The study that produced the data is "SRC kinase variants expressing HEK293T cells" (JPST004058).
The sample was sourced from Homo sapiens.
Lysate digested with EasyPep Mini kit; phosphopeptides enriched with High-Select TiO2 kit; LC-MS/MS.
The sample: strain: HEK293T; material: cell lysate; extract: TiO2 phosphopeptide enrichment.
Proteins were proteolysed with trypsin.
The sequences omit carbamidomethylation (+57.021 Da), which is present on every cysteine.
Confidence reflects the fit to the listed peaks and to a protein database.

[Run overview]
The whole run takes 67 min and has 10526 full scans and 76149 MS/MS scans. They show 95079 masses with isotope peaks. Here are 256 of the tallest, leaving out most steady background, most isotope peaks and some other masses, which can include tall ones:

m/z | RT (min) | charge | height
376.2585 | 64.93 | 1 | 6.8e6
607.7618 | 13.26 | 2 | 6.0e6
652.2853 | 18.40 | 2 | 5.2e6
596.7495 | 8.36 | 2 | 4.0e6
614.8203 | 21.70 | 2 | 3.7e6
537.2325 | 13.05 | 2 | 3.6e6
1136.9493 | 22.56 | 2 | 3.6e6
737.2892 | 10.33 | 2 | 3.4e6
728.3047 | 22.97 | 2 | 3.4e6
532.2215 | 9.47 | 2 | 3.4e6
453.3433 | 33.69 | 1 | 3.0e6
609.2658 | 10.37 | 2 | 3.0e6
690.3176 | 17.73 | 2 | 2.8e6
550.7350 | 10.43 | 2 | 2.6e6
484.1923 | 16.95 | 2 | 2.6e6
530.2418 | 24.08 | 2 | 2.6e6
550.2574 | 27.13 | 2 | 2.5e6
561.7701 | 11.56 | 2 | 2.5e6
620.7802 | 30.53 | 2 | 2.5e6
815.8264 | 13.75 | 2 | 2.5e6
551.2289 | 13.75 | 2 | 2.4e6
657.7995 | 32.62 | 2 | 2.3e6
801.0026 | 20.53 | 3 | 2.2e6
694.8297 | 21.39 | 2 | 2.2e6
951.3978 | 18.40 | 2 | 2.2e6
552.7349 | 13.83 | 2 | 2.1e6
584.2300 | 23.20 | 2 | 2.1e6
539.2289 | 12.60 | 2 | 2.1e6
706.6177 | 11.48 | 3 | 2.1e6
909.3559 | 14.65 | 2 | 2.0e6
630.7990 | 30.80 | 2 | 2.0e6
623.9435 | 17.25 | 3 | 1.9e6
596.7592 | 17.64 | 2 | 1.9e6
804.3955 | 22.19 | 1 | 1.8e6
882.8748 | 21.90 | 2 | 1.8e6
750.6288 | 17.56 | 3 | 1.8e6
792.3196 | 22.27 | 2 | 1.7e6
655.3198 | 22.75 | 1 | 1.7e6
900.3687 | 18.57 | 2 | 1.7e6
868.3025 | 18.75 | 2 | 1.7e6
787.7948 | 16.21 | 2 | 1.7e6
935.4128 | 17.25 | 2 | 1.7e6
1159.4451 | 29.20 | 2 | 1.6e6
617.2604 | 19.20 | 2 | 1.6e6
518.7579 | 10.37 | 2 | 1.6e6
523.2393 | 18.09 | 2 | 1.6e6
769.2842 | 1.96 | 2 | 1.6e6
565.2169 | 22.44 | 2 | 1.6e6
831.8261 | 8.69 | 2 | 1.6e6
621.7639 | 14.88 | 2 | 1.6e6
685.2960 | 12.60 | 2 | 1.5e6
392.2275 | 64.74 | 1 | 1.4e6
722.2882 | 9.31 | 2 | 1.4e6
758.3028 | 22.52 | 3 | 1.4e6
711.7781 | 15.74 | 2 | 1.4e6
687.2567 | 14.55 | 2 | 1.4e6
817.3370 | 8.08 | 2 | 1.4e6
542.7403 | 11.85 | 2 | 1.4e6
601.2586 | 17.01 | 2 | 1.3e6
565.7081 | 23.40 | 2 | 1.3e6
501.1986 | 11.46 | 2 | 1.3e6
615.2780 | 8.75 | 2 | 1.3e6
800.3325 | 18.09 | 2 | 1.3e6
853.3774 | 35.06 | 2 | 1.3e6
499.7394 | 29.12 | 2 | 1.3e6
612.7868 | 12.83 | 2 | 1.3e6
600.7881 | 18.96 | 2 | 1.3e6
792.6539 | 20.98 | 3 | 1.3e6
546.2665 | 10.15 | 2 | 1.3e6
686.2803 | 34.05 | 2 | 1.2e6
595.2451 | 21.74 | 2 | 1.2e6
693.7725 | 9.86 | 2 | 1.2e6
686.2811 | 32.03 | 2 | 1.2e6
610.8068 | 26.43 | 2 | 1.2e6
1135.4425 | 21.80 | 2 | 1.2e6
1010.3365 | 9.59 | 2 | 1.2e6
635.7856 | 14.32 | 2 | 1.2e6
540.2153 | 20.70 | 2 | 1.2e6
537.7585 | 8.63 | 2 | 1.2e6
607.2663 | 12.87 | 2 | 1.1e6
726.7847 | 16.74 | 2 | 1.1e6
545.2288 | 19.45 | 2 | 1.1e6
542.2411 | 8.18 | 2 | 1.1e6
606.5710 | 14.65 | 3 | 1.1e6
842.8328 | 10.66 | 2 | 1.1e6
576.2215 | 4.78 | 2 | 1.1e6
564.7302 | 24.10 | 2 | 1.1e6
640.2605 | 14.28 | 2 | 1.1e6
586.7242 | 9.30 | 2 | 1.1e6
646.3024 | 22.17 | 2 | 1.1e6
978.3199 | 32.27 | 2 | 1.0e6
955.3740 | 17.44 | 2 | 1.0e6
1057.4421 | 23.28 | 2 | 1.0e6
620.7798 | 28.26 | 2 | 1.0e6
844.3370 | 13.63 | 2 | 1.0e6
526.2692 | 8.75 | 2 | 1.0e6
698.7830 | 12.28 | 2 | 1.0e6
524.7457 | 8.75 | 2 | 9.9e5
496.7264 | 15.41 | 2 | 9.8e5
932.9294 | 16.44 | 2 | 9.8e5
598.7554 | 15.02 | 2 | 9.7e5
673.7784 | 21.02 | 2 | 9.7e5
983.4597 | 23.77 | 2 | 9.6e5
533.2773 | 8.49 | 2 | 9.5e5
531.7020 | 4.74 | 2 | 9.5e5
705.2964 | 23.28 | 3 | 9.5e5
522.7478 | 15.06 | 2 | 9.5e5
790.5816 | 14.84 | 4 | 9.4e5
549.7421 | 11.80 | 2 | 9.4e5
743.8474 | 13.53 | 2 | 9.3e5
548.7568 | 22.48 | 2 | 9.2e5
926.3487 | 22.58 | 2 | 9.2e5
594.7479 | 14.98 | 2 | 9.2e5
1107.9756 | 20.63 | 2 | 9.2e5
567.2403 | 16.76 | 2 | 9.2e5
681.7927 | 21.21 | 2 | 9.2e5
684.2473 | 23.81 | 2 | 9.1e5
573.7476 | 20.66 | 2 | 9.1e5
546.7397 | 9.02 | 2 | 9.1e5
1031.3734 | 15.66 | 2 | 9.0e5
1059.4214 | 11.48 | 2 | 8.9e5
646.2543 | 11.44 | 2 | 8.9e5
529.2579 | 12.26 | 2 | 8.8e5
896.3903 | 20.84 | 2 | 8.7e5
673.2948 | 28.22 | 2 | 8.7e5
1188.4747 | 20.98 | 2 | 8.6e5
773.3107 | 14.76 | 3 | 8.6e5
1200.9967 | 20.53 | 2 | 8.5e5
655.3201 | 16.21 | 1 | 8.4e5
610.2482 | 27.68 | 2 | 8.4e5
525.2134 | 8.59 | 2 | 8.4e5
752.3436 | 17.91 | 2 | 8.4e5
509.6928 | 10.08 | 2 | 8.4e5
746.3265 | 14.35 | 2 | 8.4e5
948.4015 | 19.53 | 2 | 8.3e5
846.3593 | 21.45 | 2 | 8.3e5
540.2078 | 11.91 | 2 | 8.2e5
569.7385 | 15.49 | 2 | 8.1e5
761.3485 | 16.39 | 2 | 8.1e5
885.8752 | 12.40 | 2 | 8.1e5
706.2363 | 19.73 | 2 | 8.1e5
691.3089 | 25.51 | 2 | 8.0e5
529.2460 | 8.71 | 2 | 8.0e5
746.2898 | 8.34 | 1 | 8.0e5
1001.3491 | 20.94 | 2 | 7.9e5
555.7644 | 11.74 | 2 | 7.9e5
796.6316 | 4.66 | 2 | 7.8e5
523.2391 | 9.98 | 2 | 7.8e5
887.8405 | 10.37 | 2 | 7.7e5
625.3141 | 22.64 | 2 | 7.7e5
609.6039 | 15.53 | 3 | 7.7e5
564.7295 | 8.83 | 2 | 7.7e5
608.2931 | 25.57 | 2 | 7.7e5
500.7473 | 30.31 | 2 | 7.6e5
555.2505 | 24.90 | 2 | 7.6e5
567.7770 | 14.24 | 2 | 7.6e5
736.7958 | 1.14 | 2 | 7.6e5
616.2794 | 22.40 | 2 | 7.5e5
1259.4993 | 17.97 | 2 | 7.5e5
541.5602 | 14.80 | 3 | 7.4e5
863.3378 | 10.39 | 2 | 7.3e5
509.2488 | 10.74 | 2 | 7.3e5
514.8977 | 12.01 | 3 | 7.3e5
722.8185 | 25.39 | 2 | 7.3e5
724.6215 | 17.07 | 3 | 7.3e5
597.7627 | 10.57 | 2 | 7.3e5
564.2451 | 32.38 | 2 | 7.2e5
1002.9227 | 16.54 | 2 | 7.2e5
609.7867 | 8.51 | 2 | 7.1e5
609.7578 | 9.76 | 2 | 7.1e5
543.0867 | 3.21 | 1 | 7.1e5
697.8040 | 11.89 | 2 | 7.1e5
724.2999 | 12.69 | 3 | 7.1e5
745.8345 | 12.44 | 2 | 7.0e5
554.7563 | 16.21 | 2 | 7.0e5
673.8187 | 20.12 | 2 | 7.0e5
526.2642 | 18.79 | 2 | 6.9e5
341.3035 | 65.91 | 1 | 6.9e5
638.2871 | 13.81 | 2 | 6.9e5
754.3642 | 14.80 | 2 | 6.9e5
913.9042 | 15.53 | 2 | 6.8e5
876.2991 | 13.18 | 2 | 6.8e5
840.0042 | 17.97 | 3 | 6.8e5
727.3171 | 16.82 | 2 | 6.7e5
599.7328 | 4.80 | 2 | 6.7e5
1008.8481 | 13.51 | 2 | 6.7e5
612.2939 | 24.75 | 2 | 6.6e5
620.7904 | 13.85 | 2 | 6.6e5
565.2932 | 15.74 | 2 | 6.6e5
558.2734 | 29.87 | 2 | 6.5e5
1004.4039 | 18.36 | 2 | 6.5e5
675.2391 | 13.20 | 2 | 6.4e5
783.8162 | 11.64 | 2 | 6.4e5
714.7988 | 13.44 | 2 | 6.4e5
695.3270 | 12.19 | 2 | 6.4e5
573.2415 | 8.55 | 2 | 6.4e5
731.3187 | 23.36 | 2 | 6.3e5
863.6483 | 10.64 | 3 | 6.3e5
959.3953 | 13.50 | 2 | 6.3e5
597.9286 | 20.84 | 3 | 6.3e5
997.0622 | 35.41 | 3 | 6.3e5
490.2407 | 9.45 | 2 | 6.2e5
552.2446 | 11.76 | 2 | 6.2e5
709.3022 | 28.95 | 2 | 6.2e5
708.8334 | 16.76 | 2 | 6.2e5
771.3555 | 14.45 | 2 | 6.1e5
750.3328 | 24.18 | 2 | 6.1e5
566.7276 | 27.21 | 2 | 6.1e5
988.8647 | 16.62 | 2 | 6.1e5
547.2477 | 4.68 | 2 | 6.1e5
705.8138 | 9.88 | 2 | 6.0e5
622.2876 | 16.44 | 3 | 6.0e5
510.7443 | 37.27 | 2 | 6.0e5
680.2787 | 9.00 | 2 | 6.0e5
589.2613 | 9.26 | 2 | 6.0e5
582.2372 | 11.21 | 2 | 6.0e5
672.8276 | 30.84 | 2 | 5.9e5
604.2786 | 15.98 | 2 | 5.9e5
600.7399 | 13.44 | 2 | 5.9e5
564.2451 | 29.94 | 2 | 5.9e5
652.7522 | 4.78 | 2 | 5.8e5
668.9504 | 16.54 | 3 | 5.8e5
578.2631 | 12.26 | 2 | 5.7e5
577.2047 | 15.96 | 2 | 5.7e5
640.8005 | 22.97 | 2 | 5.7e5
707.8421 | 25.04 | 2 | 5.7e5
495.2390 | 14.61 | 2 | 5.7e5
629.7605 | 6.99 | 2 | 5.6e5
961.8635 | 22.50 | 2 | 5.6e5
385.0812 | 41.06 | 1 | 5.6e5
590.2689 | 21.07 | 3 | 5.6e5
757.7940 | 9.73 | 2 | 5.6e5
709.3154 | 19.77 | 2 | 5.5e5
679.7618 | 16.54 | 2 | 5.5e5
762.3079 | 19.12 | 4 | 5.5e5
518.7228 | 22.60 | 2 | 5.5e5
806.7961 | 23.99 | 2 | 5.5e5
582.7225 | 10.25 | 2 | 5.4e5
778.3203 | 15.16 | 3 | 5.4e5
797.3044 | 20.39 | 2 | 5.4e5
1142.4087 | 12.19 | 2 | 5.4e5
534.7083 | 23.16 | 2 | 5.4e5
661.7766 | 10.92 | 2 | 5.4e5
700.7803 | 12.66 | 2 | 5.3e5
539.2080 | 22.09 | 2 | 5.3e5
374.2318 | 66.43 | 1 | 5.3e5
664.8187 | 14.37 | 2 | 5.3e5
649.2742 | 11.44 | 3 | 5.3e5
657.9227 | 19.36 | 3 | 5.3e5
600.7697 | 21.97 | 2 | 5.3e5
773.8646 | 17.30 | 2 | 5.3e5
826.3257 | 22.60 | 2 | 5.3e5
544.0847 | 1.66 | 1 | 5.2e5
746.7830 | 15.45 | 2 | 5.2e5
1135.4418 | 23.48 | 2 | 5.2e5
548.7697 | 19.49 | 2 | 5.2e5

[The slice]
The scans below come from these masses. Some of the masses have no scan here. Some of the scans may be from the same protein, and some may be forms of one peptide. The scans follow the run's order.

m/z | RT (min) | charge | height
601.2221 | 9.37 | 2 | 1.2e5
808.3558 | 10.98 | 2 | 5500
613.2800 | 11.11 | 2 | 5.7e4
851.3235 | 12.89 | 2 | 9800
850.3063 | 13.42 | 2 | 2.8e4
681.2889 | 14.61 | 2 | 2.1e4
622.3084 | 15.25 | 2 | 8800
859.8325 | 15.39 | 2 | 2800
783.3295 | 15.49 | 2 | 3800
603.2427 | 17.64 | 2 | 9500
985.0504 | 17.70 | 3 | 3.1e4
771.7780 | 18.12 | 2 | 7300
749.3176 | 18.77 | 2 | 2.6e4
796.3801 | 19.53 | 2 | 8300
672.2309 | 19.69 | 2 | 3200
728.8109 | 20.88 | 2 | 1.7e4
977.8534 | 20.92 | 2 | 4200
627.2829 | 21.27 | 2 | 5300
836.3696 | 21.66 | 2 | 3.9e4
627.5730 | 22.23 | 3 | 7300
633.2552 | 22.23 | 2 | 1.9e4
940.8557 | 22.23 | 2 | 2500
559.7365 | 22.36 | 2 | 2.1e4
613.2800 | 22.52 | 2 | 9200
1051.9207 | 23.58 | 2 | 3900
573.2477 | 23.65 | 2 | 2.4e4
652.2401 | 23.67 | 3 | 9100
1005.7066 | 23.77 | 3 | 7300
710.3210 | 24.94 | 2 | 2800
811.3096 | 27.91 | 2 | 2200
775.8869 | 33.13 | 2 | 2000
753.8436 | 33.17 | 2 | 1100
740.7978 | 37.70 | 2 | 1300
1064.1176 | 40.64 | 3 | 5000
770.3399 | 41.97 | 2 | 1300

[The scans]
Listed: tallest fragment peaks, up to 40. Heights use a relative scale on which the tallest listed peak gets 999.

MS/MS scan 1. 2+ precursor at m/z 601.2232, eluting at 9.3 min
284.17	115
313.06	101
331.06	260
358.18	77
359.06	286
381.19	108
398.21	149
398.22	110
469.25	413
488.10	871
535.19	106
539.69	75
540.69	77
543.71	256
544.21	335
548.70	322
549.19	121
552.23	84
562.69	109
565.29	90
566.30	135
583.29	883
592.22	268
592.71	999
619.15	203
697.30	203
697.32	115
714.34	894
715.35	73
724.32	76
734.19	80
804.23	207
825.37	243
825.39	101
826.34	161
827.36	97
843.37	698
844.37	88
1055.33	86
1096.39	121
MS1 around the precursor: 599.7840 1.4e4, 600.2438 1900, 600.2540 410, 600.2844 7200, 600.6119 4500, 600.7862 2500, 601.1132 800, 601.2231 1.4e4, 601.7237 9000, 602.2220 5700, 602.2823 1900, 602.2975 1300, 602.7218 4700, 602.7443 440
Peak assignments:
  284.17 y2
  331.06 a2
  359.06 b2
  381.19 y3-NH3
  398.21 y3
  469.25 y4
  488.10 b3
  535.19 y8-NH3(2+)
  543.71 y8(2+)
  544.21 y8(2+) M+1
  552.23 p-H3PO4(2+)
  583.29 y5
  592.22 p-H2O(2+)
  592.71 p-NH3(2+)
  619.15 b4
  697.30 y6-NH3
  714.34 y6
  804.23 b6
  825.37 y7-H2O
  826.34 y7-NH3
  843.37 y7
  1055.33 b8
Best hit: DY[Phospho]EMNANHK (99%)
Protein: SAFB-like transcription modulator (SLTM, Q9NWH9)

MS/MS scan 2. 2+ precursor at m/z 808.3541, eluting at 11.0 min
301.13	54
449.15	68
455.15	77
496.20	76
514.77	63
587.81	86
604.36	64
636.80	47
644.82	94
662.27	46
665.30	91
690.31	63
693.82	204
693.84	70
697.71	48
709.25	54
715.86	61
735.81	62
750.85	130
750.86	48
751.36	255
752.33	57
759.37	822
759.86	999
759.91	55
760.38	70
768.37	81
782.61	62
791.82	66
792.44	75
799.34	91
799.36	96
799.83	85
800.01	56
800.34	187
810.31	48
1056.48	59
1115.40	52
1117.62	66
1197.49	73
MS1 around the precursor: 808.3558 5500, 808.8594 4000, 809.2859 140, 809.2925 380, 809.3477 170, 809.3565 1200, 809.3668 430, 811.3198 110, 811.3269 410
Peak assignments:
  455.15 b5-NH3
  587.81 y12-H3PO4(2+)
  604.36 y5
  636.80 y12(2+)
  644.82 y13-H3PO4(2+)
  693.82 y13(2+)
  759.37 p-H3PO4(2+)
  759.86 p-H3PO4(2+) M+1
  792.44 y7
  799.34 p-H2O(2+)
  799.83 p-NH3(2+)
Best hit: NDNGAS[Phospho]GQTSESIKK (55%) or NDNGASGQTS[Phospho]ESIKK (20%) or NDNGASGQTSES[Phospho]IKK (5%) or NDNGASGQT[Phospho]SESIKK (5%)
Protein: SAFB-like transcription modulator (SLTM, Q9NWH9)

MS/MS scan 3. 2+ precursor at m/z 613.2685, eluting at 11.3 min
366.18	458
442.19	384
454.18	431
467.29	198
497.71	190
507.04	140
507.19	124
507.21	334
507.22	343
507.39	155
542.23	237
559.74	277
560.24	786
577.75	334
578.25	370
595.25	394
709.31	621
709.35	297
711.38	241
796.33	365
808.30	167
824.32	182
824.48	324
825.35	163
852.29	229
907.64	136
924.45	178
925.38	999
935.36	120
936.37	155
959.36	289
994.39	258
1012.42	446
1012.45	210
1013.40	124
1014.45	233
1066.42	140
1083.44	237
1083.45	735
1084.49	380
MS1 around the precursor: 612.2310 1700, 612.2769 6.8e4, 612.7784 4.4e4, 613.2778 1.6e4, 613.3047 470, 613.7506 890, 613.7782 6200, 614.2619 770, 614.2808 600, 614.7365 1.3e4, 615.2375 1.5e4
Peak assignments:
  454.18 y6-H2O(2+)
  497.71 y7-H2O(2+)
  542.23 y8(2+)
  577.75 y9(2+)
  578.25 y9(2+) M+1
  709.31 y4
  824.32 y5
  925.38 y6
  994.39 y7-H2O
  1012.42 y7
  1066.42 y8-NH3
  1083.45 y8
Best hit: AAASTDYY[Phospho]KR (60%) or AAASTDY[Phospho]YKR (40%)
Protein: Pyruvate dehydrogenase E1 component subunit alpha, somatic form, mitochondrial (PDHA1, P08559)

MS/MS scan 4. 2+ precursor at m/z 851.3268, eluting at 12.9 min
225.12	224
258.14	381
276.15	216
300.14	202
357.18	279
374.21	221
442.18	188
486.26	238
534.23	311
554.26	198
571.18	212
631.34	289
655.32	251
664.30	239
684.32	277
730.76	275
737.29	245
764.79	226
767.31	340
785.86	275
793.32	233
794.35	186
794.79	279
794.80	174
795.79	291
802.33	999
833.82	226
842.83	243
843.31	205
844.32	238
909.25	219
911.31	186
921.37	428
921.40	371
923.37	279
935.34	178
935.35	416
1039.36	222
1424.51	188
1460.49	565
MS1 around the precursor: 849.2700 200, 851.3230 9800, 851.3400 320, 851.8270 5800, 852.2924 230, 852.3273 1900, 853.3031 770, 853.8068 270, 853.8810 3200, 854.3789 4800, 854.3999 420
Peak assignments:
  225.12 b2-NH3
  258.14 y2-H2O
  276.15 y2
  357.18 b3
  534.23 y4
  554.26 b5-H3PO4
  730.76 y11(2+)
  794.79 y12(2+)
  802.33 p-H3PO4(2+)
  921.37 y7
  1039.36 b8
  1460.49 y11
Best hit: IQDQS[Phospho]EEEEEEEK (99%)
Protein: ATP-binding cassette sub-family F member 1 (ABCF1, Q8NE71)

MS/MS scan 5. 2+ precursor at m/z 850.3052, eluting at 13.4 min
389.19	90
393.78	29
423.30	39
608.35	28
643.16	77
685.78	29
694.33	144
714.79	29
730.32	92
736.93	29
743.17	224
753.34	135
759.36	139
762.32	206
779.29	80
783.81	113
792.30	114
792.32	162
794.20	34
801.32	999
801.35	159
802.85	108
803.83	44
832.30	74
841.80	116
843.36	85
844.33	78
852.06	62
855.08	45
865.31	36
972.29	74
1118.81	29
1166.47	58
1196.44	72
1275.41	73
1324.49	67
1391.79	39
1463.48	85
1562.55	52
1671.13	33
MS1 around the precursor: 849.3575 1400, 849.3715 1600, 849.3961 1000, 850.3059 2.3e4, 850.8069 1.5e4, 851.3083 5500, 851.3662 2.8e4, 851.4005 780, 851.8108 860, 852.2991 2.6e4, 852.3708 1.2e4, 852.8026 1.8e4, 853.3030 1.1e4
Peak assignments:
  801.32 p-H3PO4(2+)
  841.80 p-NH3(2+)
  843.36 y7
  972.29 b8
  1275.41 b11
  1463.48 y12
  1562.55 y13
Best hit: HVTS[Phospho]NAS[Phospho]DSESSYR (35%) or HVT[Phospho]SNAS[Phospho]DSESSYR (15%) or HVT[Phospho]S[Phospho]NASDSESSYR (10%)
Protein: Isoform 2 of Disks large homolog 1 (DLG1, Q12959-2) (or a close relative), if the peptide is right

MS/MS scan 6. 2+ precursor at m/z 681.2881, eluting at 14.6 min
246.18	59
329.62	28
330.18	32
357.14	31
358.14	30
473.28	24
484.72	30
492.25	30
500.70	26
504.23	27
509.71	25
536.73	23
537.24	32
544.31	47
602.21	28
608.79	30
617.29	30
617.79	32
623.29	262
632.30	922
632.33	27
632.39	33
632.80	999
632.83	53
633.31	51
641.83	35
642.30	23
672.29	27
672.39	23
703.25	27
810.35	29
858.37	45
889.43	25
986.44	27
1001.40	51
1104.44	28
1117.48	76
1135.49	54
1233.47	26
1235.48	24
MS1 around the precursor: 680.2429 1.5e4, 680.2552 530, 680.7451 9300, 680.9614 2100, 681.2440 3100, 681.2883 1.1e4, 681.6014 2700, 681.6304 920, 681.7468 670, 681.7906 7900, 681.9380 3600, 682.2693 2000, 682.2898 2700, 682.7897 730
Peak assignments:
  246.18 y2
  330.18 y7-H3PO4(2+)
  358.14 b3-NH3
  473.28 y5-H3PO4
  509.71 b10-H3PO4(2+)
  544.31 y6-H3PO4
  632.30 p-H3PO4(2+)
  632.80 p-H3PO4(2+) M+1
  642.30 y6
  672.29 p-H2O(2+)
  703.25 b6-NH3
  858.37 y8
  889.43 y9-H3PO4
  1117.48 b11-H3PO4
  1135.49 y11-H3PO4
  1233.47 y11
Best hit: KMDETDAS[Phospho]SAVK (50%) or KMDETDASS[Phospho]AVK (45%)
Protein: TAR DNA-binding protein 43 (TARDBP, Q13148)

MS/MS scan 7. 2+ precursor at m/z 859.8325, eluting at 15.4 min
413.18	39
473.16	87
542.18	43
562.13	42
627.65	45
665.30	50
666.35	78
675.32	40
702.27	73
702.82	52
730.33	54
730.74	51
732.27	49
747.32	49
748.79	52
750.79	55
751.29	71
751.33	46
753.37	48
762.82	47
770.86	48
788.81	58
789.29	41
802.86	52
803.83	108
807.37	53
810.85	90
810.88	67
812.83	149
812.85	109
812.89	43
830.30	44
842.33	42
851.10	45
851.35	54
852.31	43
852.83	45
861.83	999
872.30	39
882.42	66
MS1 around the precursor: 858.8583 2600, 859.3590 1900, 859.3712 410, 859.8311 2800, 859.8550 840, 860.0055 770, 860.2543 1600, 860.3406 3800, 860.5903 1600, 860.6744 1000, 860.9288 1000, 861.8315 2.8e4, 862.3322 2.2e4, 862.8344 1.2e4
Peak assignments:
  665.30 y14-H3PO4(2+)
  675.32 y7-NH3
  810.85 p-H3PO4(2+)
Best hit: MCSPS[Phospho]PDATSGTGSQR (15%) or MCS[Phospho]PSPDATSGTGSQR (10%) or MCSPSPDATS[Phospho]GTGSQR (10%) or MCSPSPDATSGTGS[Phospho]QR (10%)
Protein: Centrosomal protein of 78 kDa (CEP78, Q5JTW2), if the peptide is right

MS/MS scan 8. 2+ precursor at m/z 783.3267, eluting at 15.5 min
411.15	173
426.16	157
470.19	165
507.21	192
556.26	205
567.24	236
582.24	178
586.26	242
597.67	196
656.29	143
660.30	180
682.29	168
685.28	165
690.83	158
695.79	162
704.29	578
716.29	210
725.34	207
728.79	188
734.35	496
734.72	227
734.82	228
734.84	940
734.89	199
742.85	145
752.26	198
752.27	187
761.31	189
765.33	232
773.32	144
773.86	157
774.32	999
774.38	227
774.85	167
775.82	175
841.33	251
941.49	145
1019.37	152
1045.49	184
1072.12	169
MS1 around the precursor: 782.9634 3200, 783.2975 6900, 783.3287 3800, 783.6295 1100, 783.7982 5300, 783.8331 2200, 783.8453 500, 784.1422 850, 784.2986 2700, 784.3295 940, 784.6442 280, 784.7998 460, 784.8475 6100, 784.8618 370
Peak assignments:
  695.79 y12-NH3(2+)
  704.29 y12(2+)
  725.34 y6-NH3
  734.35 p-H3PO4(2+)
  774.32 p-H2O(2+)
Best hit: ASNGDTPT[Phospho]HEDLTK (25%) or ASNGDT[Phospho]PTHEDLTK (25%) or ASNGDTPTHEDLT[Phospho]K (10%)
Protein: Protein 4.1 (EPB41, P11171), if the peptide is right

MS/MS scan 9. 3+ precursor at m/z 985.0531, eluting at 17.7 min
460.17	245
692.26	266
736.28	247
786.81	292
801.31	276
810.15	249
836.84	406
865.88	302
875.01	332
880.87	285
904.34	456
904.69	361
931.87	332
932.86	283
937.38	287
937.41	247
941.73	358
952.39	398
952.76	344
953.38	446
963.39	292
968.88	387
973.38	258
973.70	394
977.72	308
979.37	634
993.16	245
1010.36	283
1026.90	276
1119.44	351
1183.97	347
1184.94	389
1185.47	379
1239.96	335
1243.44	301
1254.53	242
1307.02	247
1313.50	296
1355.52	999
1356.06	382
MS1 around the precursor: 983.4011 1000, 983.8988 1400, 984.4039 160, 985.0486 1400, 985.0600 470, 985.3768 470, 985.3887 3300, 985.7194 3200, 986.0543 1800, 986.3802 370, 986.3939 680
Peak assignments:
  460.17 b4
  692.26 y12(2+)
  736.28 b13(2+)
  801.31 y14-H2O(2+)
  875.01 y23(3+)
  931.87 y16(2+)
  952.39 p-H3PO4(3+)
  963.39 b18-H2O(2+)
  979.37 p-NH3(3+)
  1010.36 y8
  1355.52 y24(2+)
Best hit: DQSEQETSDADQHVTSNASDSESSY[Phospho]R (20%) or DQSEQETSDADQHVTSNASDS[Phospho]ESSYR (10%) or DQSEQETSDADQHVTSNAS[Phospho]DSESSYR (10%) or DQSEQETSDADQHVTSNASDSES[Phospho]SYR (5%)
Protein: Isoform 2 of Disks large homolog 1 (DLG1, Q12959-2), if the peptide is right

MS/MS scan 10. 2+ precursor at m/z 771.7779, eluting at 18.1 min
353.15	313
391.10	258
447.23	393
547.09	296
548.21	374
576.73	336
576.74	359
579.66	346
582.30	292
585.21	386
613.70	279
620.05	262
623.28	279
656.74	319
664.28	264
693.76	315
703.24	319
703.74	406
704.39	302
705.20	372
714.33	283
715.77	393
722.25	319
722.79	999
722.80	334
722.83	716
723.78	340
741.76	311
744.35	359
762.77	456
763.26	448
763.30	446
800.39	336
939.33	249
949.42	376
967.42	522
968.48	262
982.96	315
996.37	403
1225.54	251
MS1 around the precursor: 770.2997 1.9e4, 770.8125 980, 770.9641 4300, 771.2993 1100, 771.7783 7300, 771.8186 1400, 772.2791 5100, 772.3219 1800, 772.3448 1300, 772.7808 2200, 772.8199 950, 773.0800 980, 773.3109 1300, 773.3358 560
Peak assignments:
  391.10 b2
  548.21 y7(2+)
  576.73 y8(2+)
  722.79 p-H3PO4(2+)
  762.77 p-H2O(2+)
  763.26 p-NH3(2+)
  939.33 y6
Best hit: FY[Phospho]GRDY[Phospho]EYNR (75%) or FY[Phospho]GRDYEY[Phospho]NR (15%)
Protein: Heterogeneous nuclear ribonucleoprotein U-like protein 2 (HNRNPUL2, Q1KMD3)

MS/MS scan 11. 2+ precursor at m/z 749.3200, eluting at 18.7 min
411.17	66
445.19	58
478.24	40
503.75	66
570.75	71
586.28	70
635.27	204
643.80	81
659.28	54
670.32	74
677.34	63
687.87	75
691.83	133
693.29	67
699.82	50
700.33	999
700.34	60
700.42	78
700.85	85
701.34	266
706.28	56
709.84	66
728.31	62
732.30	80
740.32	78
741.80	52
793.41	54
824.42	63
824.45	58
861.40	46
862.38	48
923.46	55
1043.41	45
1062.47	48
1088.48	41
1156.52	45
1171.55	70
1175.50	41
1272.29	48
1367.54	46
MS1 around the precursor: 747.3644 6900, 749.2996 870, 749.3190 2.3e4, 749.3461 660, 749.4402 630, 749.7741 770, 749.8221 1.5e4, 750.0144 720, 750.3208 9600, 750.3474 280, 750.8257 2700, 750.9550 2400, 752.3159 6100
Peak assignments:
  411.17 y3
  445.19 b4
  478.24 y8-H3PO4(2+)
  570.75 y9(2+)
  586.28 y10-H3PO4(2+)
  635.27 y10(2+)
  643.80 y11-H3PO4(2+)
  700.33 p-H3PO4(2+)
  740.32 p-H2O(2+)
  824.42 y7-H3PO4
  1171.55 y10-H3PO4
  1367.54 y11-NH3
Best hit: LDESMERPES[Phospho]PK (98%)
Protein: Chromatin remodeling regulator CECR2 (CECR2, Q9BXF3)

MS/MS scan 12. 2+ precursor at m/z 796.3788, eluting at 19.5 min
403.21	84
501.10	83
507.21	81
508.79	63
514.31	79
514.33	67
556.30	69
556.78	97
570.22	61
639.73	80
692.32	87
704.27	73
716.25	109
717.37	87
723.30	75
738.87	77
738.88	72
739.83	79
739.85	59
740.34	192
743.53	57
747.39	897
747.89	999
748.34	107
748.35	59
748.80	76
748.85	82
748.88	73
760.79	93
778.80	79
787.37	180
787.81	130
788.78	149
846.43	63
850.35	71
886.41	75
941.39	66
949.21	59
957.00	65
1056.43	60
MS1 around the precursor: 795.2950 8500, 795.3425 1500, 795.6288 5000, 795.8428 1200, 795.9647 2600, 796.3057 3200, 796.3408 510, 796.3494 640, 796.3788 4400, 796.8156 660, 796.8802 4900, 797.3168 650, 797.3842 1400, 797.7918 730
Peak assignments:
  514.31 y4
  739.83 y12(2+)
  747.39 p-H3PO4(2+)
  747.89 p-H3PO4(2+) M+1
  748.34 b6
  787.37 p-H2O(2+)
Best hit: LPNS[Phospho]KQSQDEPLR (60%) or LPNSKQS[Phospho]QDEPLR (30%)
Protein: TAR DNA-binding protein 43 (TARDBP, Q13148)

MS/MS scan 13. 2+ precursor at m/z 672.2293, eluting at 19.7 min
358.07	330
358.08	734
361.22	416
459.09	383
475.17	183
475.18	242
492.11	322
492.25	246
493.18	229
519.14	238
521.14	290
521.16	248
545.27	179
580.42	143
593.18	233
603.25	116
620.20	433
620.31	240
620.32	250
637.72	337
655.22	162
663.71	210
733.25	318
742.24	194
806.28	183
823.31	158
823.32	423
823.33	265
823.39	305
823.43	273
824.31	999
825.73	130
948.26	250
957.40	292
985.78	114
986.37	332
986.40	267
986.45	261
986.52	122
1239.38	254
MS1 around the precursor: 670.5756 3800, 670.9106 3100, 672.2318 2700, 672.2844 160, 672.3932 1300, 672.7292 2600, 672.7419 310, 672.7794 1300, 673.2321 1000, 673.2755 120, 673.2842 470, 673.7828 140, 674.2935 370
Peak assignments:
  358.08 b2
  475.17 y3
  521.14 b3
  663.71 p-NH3(2+)
  806.28 y6-NH3
  823.32 y6
  986.37 y7
Best hit: NY[Phospho]YGYQGY[Phospho]R (70%) or NY[Phospho]YGY[Phospho]QGYR (20%)
Protein: Heterogeneous nuclear ribonucleoprotein U-like protein 2 (HNRNPUL2, Q1KMD3)

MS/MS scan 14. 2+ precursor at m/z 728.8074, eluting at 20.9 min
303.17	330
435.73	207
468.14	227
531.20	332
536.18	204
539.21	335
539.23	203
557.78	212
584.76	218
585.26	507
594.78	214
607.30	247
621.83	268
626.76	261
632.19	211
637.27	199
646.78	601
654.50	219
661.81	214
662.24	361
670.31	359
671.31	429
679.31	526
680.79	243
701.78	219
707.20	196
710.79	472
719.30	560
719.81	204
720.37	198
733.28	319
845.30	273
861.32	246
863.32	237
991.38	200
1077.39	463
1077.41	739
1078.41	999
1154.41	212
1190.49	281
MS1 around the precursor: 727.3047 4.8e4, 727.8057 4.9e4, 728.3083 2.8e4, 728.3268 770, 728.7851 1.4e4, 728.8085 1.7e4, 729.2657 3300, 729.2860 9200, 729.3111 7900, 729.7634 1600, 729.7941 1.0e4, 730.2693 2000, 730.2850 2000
Peak assignments:
  626.76 y12(2+)
  707.20 b6
Best hit: GFY[Phospho]SN[Deamidated]GAASSVSTK (50%)
Protein: Replication factor C subunit 1 (RFC1, P35251), if the peptide is right

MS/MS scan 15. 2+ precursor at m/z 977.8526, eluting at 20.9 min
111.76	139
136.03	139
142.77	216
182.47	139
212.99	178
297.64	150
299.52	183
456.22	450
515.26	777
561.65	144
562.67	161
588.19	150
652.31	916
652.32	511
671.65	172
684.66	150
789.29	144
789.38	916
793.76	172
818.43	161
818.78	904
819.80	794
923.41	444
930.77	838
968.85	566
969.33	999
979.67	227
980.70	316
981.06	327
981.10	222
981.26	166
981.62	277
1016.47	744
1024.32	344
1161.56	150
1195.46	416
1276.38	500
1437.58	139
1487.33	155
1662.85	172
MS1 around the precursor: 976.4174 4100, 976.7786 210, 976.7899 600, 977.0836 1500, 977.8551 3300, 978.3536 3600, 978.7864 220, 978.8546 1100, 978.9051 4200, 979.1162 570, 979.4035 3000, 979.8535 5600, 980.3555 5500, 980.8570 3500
Peak assignments:
  515.26 y4
  652.32 y5
  789.38 y6
  818.78 y11-NH3(2+)
  968.85 p-H2O(2+)
  969.33 p-NH3(2+)
  1195.46 y8
Best hit: DWQS[Phospho]YY[Phospho]YHHPQDR (30%) or DWQSY[Phospho]Y[Phospho]YHHPQDR (25%) or DWQS[Phospho]YYY[Phospho]HHPQDR (15%) or DWQS[Phospho]Y[Phospho]YYHHPQDR (10%)
Protein: Heterogeneous nuclear ribonucleoprotein U-like protein 2 (HNRNPUL2, Q1KMD3), if the peptide is right

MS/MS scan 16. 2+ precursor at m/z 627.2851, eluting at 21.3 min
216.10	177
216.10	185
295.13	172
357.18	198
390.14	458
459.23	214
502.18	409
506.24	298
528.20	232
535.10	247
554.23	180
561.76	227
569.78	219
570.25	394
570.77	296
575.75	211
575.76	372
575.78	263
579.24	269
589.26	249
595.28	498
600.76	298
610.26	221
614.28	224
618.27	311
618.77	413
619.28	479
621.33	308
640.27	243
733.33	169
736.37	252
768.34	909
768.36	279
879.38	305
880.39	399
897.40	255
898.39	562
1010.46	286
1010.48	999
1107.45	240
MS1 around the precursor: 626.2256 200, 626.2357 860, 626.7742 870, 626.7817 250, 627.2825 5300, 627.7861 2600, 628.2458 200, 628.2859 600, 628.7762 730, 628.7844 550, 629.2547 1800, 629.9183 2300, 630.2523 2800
Peak assignments:
  216.10 a2
  357.18 b3
  390.14 y2
  554.23 b8(2+)
  561.76 y8-NH3(2+)
  570.25 y8(2+)
  618.27 p-H2O(2+)
  618.77 p-NH3(2+)
  619.28 p-NH3(2+) M+1
  736.37 b6
  768.34 y5
  879.38 y6-H2O
  897.40 y6
  1010.48 y7
  1107.45 b8
Best hit: NELEHLQY[Phospho]K (99%)
Protein: BBSome complex member BBS7 (BBS7, Q8IWZ6)

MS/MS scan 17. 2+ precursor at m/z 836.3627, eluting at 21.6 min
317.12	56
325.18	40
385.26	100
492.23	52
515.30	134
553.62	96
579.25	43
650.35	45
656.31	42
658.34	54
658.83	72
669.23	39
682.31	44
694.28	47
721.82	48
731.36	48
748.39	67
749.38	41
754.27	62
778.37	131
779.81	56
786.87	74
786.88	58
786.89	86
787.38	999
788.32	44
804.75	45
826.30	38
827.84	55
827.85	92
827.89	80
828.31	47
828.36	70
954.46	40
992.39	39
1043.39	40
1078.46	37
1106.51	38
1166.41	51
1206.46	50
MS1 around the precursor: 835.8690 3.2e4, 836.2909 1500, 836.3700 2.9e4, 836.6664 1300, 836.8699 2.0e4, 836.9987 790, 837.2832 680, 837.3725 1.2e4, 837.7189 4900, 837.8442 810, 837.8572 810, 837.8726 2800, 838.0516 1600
Peak assignments:
  325.18 b3
  385.26 y3
  650.35 b6-H3PO4
  682.31 y11-H3PO4(2+)
  779.81 y12(2+)
  787.38 p-H3PO4(2+)
  827.85 p-NH3(2+)
  954.46 y8-H3PO4
  1043.39 b8
Best hit: LPNS[Phospho]KQS[Phospho]QDEPLR (99%)
Protein: TAR DNA-binding protein 43 (TARDBP, Q13148)

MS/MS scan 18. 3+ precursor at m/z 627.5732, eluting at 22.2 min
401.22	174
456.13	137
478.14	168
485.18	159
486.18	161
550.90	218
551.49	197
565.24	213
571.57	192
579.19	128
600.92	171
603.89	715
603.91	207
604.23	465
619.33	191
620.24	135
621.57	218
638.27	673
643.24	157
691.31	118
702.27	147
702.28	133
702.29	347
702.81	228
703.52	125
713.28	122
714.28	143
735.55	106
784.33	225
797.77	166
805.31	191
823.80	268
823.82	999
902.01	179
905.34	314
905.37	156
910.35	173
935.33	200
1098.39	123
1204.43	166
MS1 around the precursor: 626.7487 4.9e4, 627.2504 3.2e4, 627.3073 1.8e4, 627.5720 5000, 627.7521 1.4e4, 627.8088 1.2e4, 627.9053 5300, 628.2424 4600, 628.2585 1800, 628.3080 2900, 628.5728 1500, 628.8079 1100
Peak assignments:
  478.14 b3
  486.18 y7(2+)
  603.89 y12(3+)
  620.24 b9(2+)
  621.57 p-H2O(3+)
  702.29 y10(2+)
  713.28 y5
  823.82 y11(2+)
  905.34 y12(2+)
  910.35 b6
Best hit: AYY[Phospho]EFREEAY[Phospho]HSR (98%)
Protein: Heterogeneous nuclear ribonucleoprotein U-like protein 2 (HNRNPUL2, Q1KMD3)

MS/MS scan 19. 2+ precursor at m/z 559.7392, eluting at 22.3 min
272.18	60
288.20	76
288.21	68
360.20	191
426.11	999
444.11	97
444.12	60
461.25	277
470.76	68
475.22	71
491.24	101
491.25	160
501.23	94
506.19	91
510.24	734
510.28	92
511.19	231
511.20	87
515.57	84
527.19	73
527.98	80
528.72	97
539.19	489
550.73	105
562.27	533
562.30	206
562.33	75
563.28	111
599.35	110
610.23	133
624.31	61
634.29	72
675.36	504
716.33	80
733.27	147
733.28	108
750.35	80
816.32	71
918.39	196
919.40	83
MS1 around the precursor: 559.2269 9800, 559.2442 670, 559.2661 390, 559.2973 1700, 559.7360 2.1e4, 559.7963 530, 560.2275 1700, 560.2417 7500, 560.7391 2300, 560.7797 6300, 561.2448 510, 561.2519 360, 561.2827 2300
Peak assignments:
  360.20 y3
  426.11 b3-H2O
  444.11 b3
  491.24 y4
  539.19 b4-H2O
  550.73 p-H2O(2+)
  562.27 y5
  610.23 b5-H2O
  675.36 y6
  918.39 y7
Best hit: EAY[Phospho]IAMGQR (99%)
Protein: General transcription factor IIE subunit 1 (GTF2E1, P29083)

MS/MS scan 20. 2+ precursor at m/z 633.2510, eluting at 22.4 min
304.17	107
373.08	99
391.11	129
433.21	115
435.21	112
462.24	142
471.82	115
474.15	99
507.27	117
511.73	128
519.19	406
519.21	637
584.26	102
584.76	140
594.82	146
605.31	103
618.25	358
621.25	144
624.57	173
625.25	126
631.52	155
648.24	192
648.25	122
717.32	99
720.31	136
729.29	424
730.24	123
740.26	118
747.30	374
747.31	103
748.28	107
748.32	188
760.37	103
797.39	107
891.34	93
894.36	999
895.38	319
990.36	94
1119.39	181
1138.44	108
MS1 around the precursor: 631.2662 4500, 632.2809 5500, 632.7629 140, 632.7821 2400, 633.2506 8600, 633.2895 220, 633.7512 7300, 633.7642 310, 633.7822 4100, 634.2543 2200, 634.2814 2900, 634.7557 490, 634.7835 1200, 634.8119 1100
Peak assignments:
  373.08 int Y[Phospho]E
  511.73 y7(2+)
  519.19 y3
  519.21 b3
  584.26 p-H3PO4(2+)
  584.76 p-H3PO4(2+) M+1
  618.25 y4
  648.24 b4
  729.29 b5-H2O
  747.30 y5
  747.31 b5
  894.36 y6
  1119.39 b7
Best hit: Y[Phospho]KFEVY[Phospho]EK (99%)
Protein: Dihydrofolate reductase (DHFR, P00374)

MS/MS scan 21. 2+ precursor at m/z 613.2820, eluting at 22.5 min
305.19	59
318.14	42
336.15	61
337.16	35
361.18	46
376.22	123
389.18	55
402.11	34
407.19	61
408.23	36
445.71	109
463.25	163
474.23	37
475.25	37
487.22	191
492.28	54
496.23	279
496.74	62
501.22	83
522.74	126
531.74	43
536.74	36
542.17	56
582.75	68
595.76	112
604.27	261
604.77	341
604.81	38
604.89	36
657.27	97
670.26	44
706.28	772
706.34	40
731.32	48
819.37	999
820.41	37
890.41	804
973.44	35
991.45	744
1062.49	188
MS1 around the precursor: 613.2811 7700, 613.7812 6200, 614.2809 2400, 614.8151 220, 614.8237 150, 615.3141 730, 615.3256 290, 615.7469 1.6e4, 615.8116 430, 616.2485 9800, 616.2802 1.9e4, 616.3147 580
Peak assignments:
  305.19 y3
  318.14 b3-H2O
  336.15 b3
  376.22 y4
  389.18 b4-H2O
  407.19 b4
  445.71 y8(2+)
  463.25 y5
  487.22 y9-H2O(2+)
  496.23 y9(2+)
  522.74 y10-H2O(2+)
  531.74 y10(2+)
  604.27 p-H2O(2+)
  604.77 p-NH3(2+)
  706.28 y6
  819.37 y7
  890.41 y8
  973.44 y9-H2O
  991.45 y9
  1062.49 y10
Best hit: YATALY[Phospho]SAASK (99%)
Protein: ATP synthase peripheral stalk subunit OSCP, mitochondrial (ATP5PO, P48047)

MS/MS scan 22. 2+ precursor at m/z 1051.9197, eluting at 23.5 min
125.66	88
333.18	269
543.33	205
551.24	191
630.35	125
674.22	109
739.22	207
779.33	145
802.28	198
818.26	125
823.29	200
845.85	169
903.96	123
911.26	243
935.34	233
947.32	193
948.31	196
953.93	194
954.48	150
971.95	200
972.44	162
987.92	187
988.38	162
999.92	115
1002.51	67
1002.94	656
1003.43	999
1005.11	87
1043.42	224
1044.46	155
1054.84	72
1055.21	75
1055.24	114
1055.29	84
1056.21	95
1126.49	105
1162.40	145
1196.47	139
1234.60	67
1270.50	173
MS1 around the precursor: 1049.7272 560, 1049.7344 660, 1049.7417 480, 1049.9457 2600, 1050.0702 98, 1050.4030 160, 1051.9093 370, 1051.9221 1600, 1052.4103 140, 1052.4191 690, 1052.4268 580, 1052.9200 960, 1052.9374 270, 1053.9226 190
Peak assignments:
  333.18 y3
  543.33 y5
  1002.94 p-H3PO4(2+)
  1003.43 p-H3PO4(2+) M+1
  1043.42 p-NH3(2+)
  1196.47 y9
Best hit: [Acetyl]-AAGGDHGSPDSY[Phospho]RS[Phospho]PLASR (25%) or [Acetyl]-AAGGDHGS[Phospho]PDSYRS[Phospho]PLASR (10%) or [Acetyl]-AAGGDHGSPDS[Phospho]YRS[Phospho]PLASR (5%) or [Acetyl]-AAGGDHGS[Phospho]PDS[Phospho]YRSPLASR (5%)
Protein: Adenylosuccinate lyase (ADSL, P30566), if the peptide is right

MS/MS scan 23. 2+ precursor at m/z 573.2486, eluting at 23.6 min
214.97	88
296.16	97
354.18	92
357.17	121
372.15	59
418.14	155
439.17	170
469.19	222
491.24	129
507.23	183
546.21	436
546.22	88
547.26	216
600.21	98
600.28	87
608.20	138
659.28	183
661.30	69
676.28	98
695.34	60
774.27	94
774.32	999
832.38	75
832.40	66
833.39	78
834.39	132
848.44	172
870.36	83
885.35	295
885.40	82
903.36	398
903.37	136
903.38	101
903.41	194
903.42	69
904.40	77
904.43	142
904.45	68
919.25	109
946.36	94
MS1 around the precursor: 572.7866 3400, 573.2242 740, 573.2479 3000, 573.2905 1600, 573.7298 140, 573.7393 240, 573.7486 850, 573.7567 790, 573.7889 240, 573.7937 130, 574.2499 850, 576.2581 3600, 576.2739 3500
Peak assignments:
  418.14 y2
  469.19 b4-H2O
  546.21 y3
  600.28 b5
  659.28 y4
  774.32 y5
  885.35 y6-H2O
  903.37 y6
Best hit: EIEDLQY[Phospho]R (99%)
Protein: RPA-related protein RADX (RADX, Q6NSI4)

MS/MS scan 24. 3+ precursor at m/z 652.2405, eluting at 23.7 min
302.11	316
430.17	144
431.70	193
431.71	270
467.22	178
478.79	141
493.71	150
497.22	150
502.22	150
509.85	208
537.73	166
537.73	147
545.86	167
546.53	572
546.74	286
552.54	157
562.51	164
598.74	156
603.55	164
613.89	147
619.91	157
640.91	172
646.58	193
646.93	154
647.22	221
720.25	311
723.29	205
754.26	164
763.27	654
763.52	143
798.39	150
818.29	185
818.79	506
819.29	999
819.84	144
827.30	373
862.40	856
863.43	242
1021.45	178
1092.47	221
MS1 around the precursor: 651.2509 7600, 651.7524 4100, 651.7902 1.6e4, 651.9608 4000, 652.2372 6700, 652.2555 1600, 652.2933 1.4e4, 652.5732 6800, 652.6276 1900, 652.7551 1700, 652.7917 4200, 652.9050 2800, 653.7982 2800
Peak assignments:
  302.11 b2
  430.17 b3
  613.89 y12(3+)
  754.26 y10-H2O(2+)
  763.27 y10(2+)
  818.29 y11-H2O(2+)
  818.79 y11-NH3(2+)
  827.30 y11(2+)
Best hit: DWQSY[Phospho]YY[Phospho]HHPQDR (25%) or DWQSYY[Phospho]Y[Phospho]HHPQDR (25%) or DWQSY[Phospho]Y[Phospho]YHHPQDR (10%)
Protein: Heterogeneous nuclear ribonucleoprotein U-like protein 2 (HNRNPUL2, Q1KMD3), if the peptide is right

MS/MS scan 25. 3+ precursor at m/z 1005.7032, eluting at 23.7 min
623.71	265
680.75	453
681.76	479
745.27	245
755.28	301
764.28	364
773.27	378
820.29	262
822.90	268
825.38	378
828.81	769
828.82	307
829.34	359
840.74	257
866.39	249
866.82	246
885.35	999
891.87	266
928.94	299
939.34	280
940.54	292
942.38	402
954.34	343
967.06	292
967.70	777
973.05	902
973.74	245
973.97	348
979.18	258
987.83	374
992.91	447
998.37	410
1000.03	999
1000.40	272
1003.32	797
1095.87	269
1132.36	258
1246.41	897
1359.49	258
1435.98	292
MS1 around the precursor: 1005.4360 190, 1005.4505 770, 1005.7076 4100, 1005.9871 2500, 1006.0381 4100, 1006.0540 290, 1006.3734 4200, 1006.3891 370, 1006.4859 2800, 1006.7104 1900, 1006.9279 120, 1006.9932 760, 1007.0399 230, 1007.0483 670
Peak assignments:
  623.71 y10(2+)
  755.28 b13-H2O(2+)
  764.28 b13(2+)
  773.27 y6
  820.29 b14-NH3(2+)
  825.38 b8
  828.81 b14(2+)
  885.35 b15(2+)
  942.38 b16(2+)
  973.05 p-H3PO4(3+)
  987.83 y15(2+)
  998.37 b17-NH3(2+)
  1000.03 p-NH3(3+)
  1003.32 y8
  1095.87 y17(2+)
  1132.36 y9
  1246.41 y10
  1359.49 y11
Best hit: HSTSPSLDSEY[Phospho]NEELNEDDSQS[Phospho]DEK (55%) or HSTSPSLDSEY[Phospho]NEELNEDDS[Phospho]QSDEK (35%)
Protein: Replication factor C subunit 1 (RFC1, P35251)

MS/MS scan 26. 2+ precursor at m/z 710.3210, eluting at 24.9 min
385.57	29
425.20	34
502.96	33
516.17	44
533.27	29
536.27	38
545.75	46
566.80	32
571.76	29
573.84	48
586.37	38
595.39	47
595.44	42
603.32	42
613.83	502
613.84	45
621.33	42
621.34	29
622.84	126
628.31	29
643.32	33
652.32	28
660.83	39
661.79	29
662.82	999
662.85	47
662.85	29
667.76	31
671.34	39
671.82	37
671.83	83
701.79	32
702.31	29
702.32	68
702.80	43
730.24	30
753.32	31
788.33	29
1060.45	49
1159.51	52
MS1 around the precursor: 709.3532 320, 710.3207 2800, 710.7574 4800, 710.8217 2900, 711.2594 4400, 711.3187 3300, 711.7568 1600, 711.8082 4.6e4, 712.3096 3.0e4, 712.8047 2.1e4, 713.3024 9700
Peak assignments:
  603.32 y5-H2O
  621.34 y5
  661.79 y11(2+)
  701.79 p-NH3(2+)
  788.33 y6
  1060.45 y9
  1159.51 y10
Best hit: PYVNGTS[Phospho]PVYSR (75%) or PYVNGTSPVYS[Phospho]R (5%)
Protein: Inhibitor of Bruton tyrosine kinase (IBTK, Q9P2D0), if the peptide is right

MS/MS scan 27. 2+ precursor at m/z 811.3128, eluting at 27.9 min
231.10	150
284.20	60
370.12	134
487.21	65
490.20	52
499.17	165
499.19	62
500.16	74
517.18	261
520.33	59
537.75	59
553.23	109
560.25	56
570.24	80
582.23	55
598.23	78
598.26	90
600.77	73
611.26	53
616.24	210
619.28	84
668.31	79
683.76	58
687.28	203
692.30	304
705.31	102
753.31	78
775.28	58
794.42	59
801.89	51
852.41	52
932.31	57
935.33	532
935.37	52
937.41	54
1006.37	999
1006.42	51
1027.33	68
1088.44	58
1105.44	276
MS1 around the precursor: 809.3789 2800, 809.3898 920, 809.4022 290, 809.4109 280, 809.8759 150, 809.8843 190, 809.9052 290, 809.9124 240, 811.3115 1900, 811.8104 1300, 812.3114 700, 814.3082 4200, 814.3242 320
Peak assignments:
  231.10 a2
  370.12 b3-H2O
  499.17 b4-H2O
  517.18 b4
  553.23 y8(2+)
  560.25 y4-NH3
  598.23 b5-H2O
  616.24 b5
  687.28 b6
  692.30 y5
  935.33 y6
  1006.37 y7
  1027.33 b8-H2O
  1105.44 y8
Best hit: EEEEVAY[Phospho]DWSER (90%)
Protein: Dystonin (DST, Q03001)

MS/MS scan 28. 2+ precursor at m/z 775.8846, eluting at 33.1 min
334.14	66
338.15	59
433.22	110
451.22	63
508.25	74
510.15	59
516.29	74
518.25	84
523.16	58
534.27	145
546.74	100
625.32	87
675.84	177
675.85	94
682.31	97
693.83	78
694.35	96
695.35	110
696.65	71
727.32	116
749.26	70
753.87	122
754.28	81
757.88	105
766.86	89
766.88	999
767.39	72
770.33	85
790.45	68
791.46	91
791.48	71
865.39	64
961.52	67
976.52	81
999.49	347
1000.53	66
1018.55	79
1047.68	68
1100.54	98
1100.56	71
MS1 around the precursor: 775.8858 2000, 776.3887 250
Peak assignments:
  338.15 b3
  433.22 b4-H2O
  451.22 b4
  534.27 b5-H2O
  546.74 b9(2+)
  675.84 y11(2+)
  693.83 b12-H2O(2+)
  766.88 p-H2O(2+)
  999.49 y8
  1100.54 y9
Best hit: EAHLTPY[Phospho]SLQAIK (85%)
Protein: Replication factor C subunit 1 (RFC1, P35251)

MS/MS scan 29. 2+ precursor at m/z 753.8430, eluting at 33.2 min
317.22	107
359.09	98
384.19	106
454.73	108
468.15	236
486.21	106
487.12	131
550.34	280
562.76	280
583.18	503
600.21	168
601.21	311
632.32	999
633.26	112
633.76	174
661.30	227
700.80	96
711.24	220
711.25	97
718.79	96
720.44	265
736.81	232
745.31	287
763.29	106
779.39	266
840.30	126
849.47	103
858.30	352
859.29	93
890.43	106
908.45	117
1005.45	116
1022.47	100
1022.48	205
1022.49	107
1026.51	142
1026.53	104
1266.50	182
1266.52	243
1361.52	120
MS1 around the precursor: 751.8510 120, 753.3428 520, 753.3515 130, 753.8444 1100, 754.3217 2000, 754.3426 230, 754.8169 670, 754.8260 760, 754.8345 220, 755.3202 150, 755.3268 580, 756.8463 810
Peak assignments:
  550.34 y4
  720.44 y6
  849.47 y7
Best hit: ANNY[Phospho]NEAVYLVR selected as M+1 (45%) or ANN[Deamidated]Y[Phospho]NEAVYLVR (10%) or ANNY[Phospho]N[Deamidated]EAVYLVR (10%)
Protein: Nuclear cap-binding protein subunit 1 (NCBP1, Q09161), if the peptide is right

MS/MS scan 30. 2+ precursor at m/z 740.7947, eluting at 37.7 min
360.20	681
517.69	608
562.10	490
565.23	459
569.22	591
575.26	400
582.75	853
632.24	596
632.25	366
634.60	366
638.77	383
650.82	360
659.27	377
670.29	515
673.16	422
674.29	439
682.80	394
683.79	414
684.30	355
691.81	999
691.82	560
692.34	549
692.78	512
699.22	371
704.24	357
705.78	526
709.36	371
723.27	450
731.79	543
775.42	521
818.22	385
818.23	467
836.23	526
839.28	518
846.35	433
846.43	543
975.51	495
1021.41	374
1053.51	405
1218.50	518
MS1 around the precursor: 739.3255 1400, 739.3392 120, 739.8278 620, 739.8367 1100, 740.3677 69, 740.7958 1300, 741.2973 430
Peak assignments: nothing assigned
Best hit: not identified

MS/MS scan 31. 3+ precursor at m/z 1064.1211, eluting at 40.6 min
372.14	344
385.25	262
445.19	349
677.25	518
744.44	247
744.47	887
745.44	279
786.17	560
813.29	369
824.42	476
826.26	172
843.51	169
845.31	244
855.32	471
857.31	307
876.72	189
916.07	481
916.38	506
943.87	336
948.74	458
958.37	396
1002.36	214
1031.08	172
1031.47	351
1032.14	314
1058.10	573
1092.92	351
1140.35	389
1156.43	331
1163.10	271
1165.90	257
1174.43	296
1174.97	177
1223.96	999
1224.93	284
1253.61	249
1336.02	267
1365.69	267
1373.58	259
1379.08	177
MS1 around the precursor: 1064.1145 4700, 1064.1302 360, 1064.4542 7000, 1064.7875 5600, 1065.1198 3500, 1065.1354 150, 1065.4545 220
Peak assignments:
  385.25 y3
  445.19 b4
  744.44 y6
  843.51 y7
  958.37 y15-H2O(2+)
  1031.47 p-H3PO4(3+)
  1058.10 p-H2O(3+)
  1165.90 b21-NH3(2+)
  1174.43 b21(2+)
  1223.96 b22(2+)
  1373.58 y24(2+)
Best hit: TDEVPAGGSRSEAEDEDDEDY[Phospho]VPYVPLR (50%) or TDEVPAGGSRS[Phospho]EAEDEDDEDYVPYVPLR (5%)
Protein: Probable ATP-dependent RNA helicase DDX41 (DDX41, Q9UJV9), if the peptide is right

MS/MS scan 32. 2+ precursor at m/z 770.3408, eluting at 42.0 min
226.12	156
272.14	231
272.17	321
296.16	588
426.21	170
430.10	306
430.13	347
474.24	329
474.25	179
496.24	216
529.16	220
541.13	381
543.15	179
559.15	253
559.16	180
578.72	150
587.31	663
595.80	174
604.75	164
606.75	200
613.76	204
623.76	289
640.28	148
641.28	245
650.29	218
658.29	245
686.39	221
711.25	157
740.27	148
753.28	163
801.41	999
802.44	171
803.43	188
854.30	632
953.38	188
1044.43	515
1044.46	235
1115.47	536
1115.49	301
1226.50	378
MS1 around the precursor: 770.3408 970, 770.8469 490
Peak assignments:
  641.28 y5
  1115.47 b11
Best hit: HVTSNASDSESSYR (55%)
Protein: Isoform 2 of Disks large homolog 1 (DLG1, Q12959-2) (or a close relative), if the peptide is right

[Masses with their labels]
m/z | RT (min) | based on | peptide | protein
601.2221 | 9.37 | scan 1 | DY[Phospho]EMNANHK | SLTM
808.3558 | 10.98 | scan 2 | NDNGAS[Phospho]GQTSESIKK (site uncertain) | SLTM
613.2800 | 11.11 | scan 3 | AAASTDYY[Phospho]KR (site uncertain) | PDHA1
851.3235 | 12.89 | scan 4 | IQDQS[Phospho]EEEEEEEK | ABCF1
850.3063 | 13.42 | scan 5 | HVTS[Phospho]NAS[Phospho]DSESSYR (only a guess) | DLG1 (or a close relative), if the peptide is right
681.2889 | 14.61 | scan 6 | KMDETDAS[Phospho]SAVK (site uncertain) | TARDBP
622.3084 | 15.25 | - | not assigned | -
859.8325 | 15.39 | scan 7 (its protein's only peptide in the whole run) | MCSPS[Phospho]PDATSGTGSQR (only a guess) | CEP78, if the peptide is right (rests on one peptide)
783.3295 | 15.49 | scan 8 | ASNGDTPT[Phospho]HEDLTK (only a guess) | EPB41, if the peptide is right
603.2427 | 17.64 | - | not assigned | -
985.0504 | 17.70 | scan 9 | DQSEQETSDADQHVTSNASDSESSY[Phospho]R (only a guess) | DLG1, if the peptide is right
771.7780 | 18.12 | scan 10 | FY[Phospho]GRDY[Phospho]EYNR (site uncertain) | HNRNPUL2
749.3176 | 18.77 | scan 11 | LDESMERPES[Phospho]PK | CECR2
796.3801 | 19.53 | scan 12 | LPNS[Phospho]KQSQDEPLR (site uncertain) | TARDBP
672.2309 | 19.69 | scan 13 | NY[Phospho]YGYQGY[Phospho]R (site uncertain) | HNRNPUL2
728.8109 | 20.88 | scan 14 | GFY[Phospho]SN[Deamidated]GAASSVSTK (uncertain) | RFC1, if the peptide is right
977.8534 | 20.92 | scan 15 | DWQS[Phospho]YY[Phospho]YHHPQDR (only a guess) | HNRNPUL2, if the peptide is right
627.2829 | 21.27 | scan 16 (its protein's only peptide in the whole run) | NELEHLQY[Phospho]K | BBS7 (rests on one peptide)
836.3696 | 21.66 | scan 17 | LPNS[Phospho]KQS[Phospho]QDEPLR | TARDBP
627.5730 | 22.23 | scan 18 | AYY[Phospho]EFREEAY[Phospho]HSR | HNRNPUL2
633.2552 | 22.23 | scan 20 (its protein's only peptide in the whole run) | Y[Phospho]KFEVY[Phospho]EK | DHFR (rests on one peptide)
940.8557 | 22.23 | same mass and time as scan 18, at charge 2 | AYY[Phospho]EFREEAY[Phospho]HSR | HNRNPUL2
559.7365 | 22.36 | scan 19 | EAY[Phospho]IAMGQR | GTF2E1
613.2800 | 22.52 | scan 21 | YATALY[Phospho]SAASK | ATP5PO
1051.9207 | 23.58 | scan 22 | [Acetyl]-AAGGDHGSPDSY[Phospho]RS[Phospho]PLASR (only a guess) | ADSL, if the peptide is right
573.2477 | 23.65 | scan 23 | EIEDLQY[Phospho]R | RADX
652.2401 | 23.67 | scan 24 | DWQSY[Phospho]YY[Phospho]HHPQDR (only a guess) | HNRNPUL2, if the peptide is right
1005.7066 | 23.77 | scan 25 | HSTSPSLDSEY[Phospho]NEELNEDDSQS[Phospho]DEK (site uncertain) | RFC1
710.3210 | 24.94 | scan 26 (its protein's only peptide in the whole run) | PYVNGTS[Phospho]PVYSR (uncertain) | IBTK, if the peptide is right (rests on one peptide)
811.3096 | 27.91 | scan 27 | EEEEVAY[Phospho]DWSER | DST
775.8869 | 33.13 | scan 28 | EAHLTPY[Phospho]SLQAIK | RFC1
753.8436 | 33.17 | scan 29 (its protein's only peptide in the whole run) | ANNY[Phospho]NEAVYLVR selected as M+1 (only a guess) | NCBP1, if the peptide is right (rests on one peptide)
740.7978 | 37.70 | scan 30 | not assigned | -
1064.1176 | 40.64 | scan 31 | TDEVPAGGSRSEAEDEDDEDY[Phospho]VPYVPLR (only a guess) | DDX41, if the peptide is right
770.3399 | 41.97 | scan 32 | HVTSNASDSESSYR (uncertain) | DLG1 (or a close relative), if the peptide is right

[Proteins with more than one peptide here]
- Scans 1 and 2: 2 peptides of SAFB-like transcription modulator (SLTM, Q9NWH9). These scans cover residues 296-304 and 528-542 of its 1034 residues.
- Scans 6, 12 and 17: 2 peptides of TAR DNA-binding protein 43 (TARDBP, Q13148). These scans cover residues 84-95 and 177-189 of its 414 residues.
- Scans 10, 13 and 18: 3 peptides of Heterogeneous nuclear ribonucleoprotein U-like protein 2 (HNRNPUL2, Q1KMD3). These scans cover residues 213-225, 701-710 and 739-747 of its 747 residues. Scans 15 and 24 may belong here too.
- Scans 25 and 28: 2 peptides of Replication factor C subunit 1 (RFC1, P35251). These scans cover residues 1069-1081 and 1085-1109 of its 1148 residues. Scan 14 may belong here too.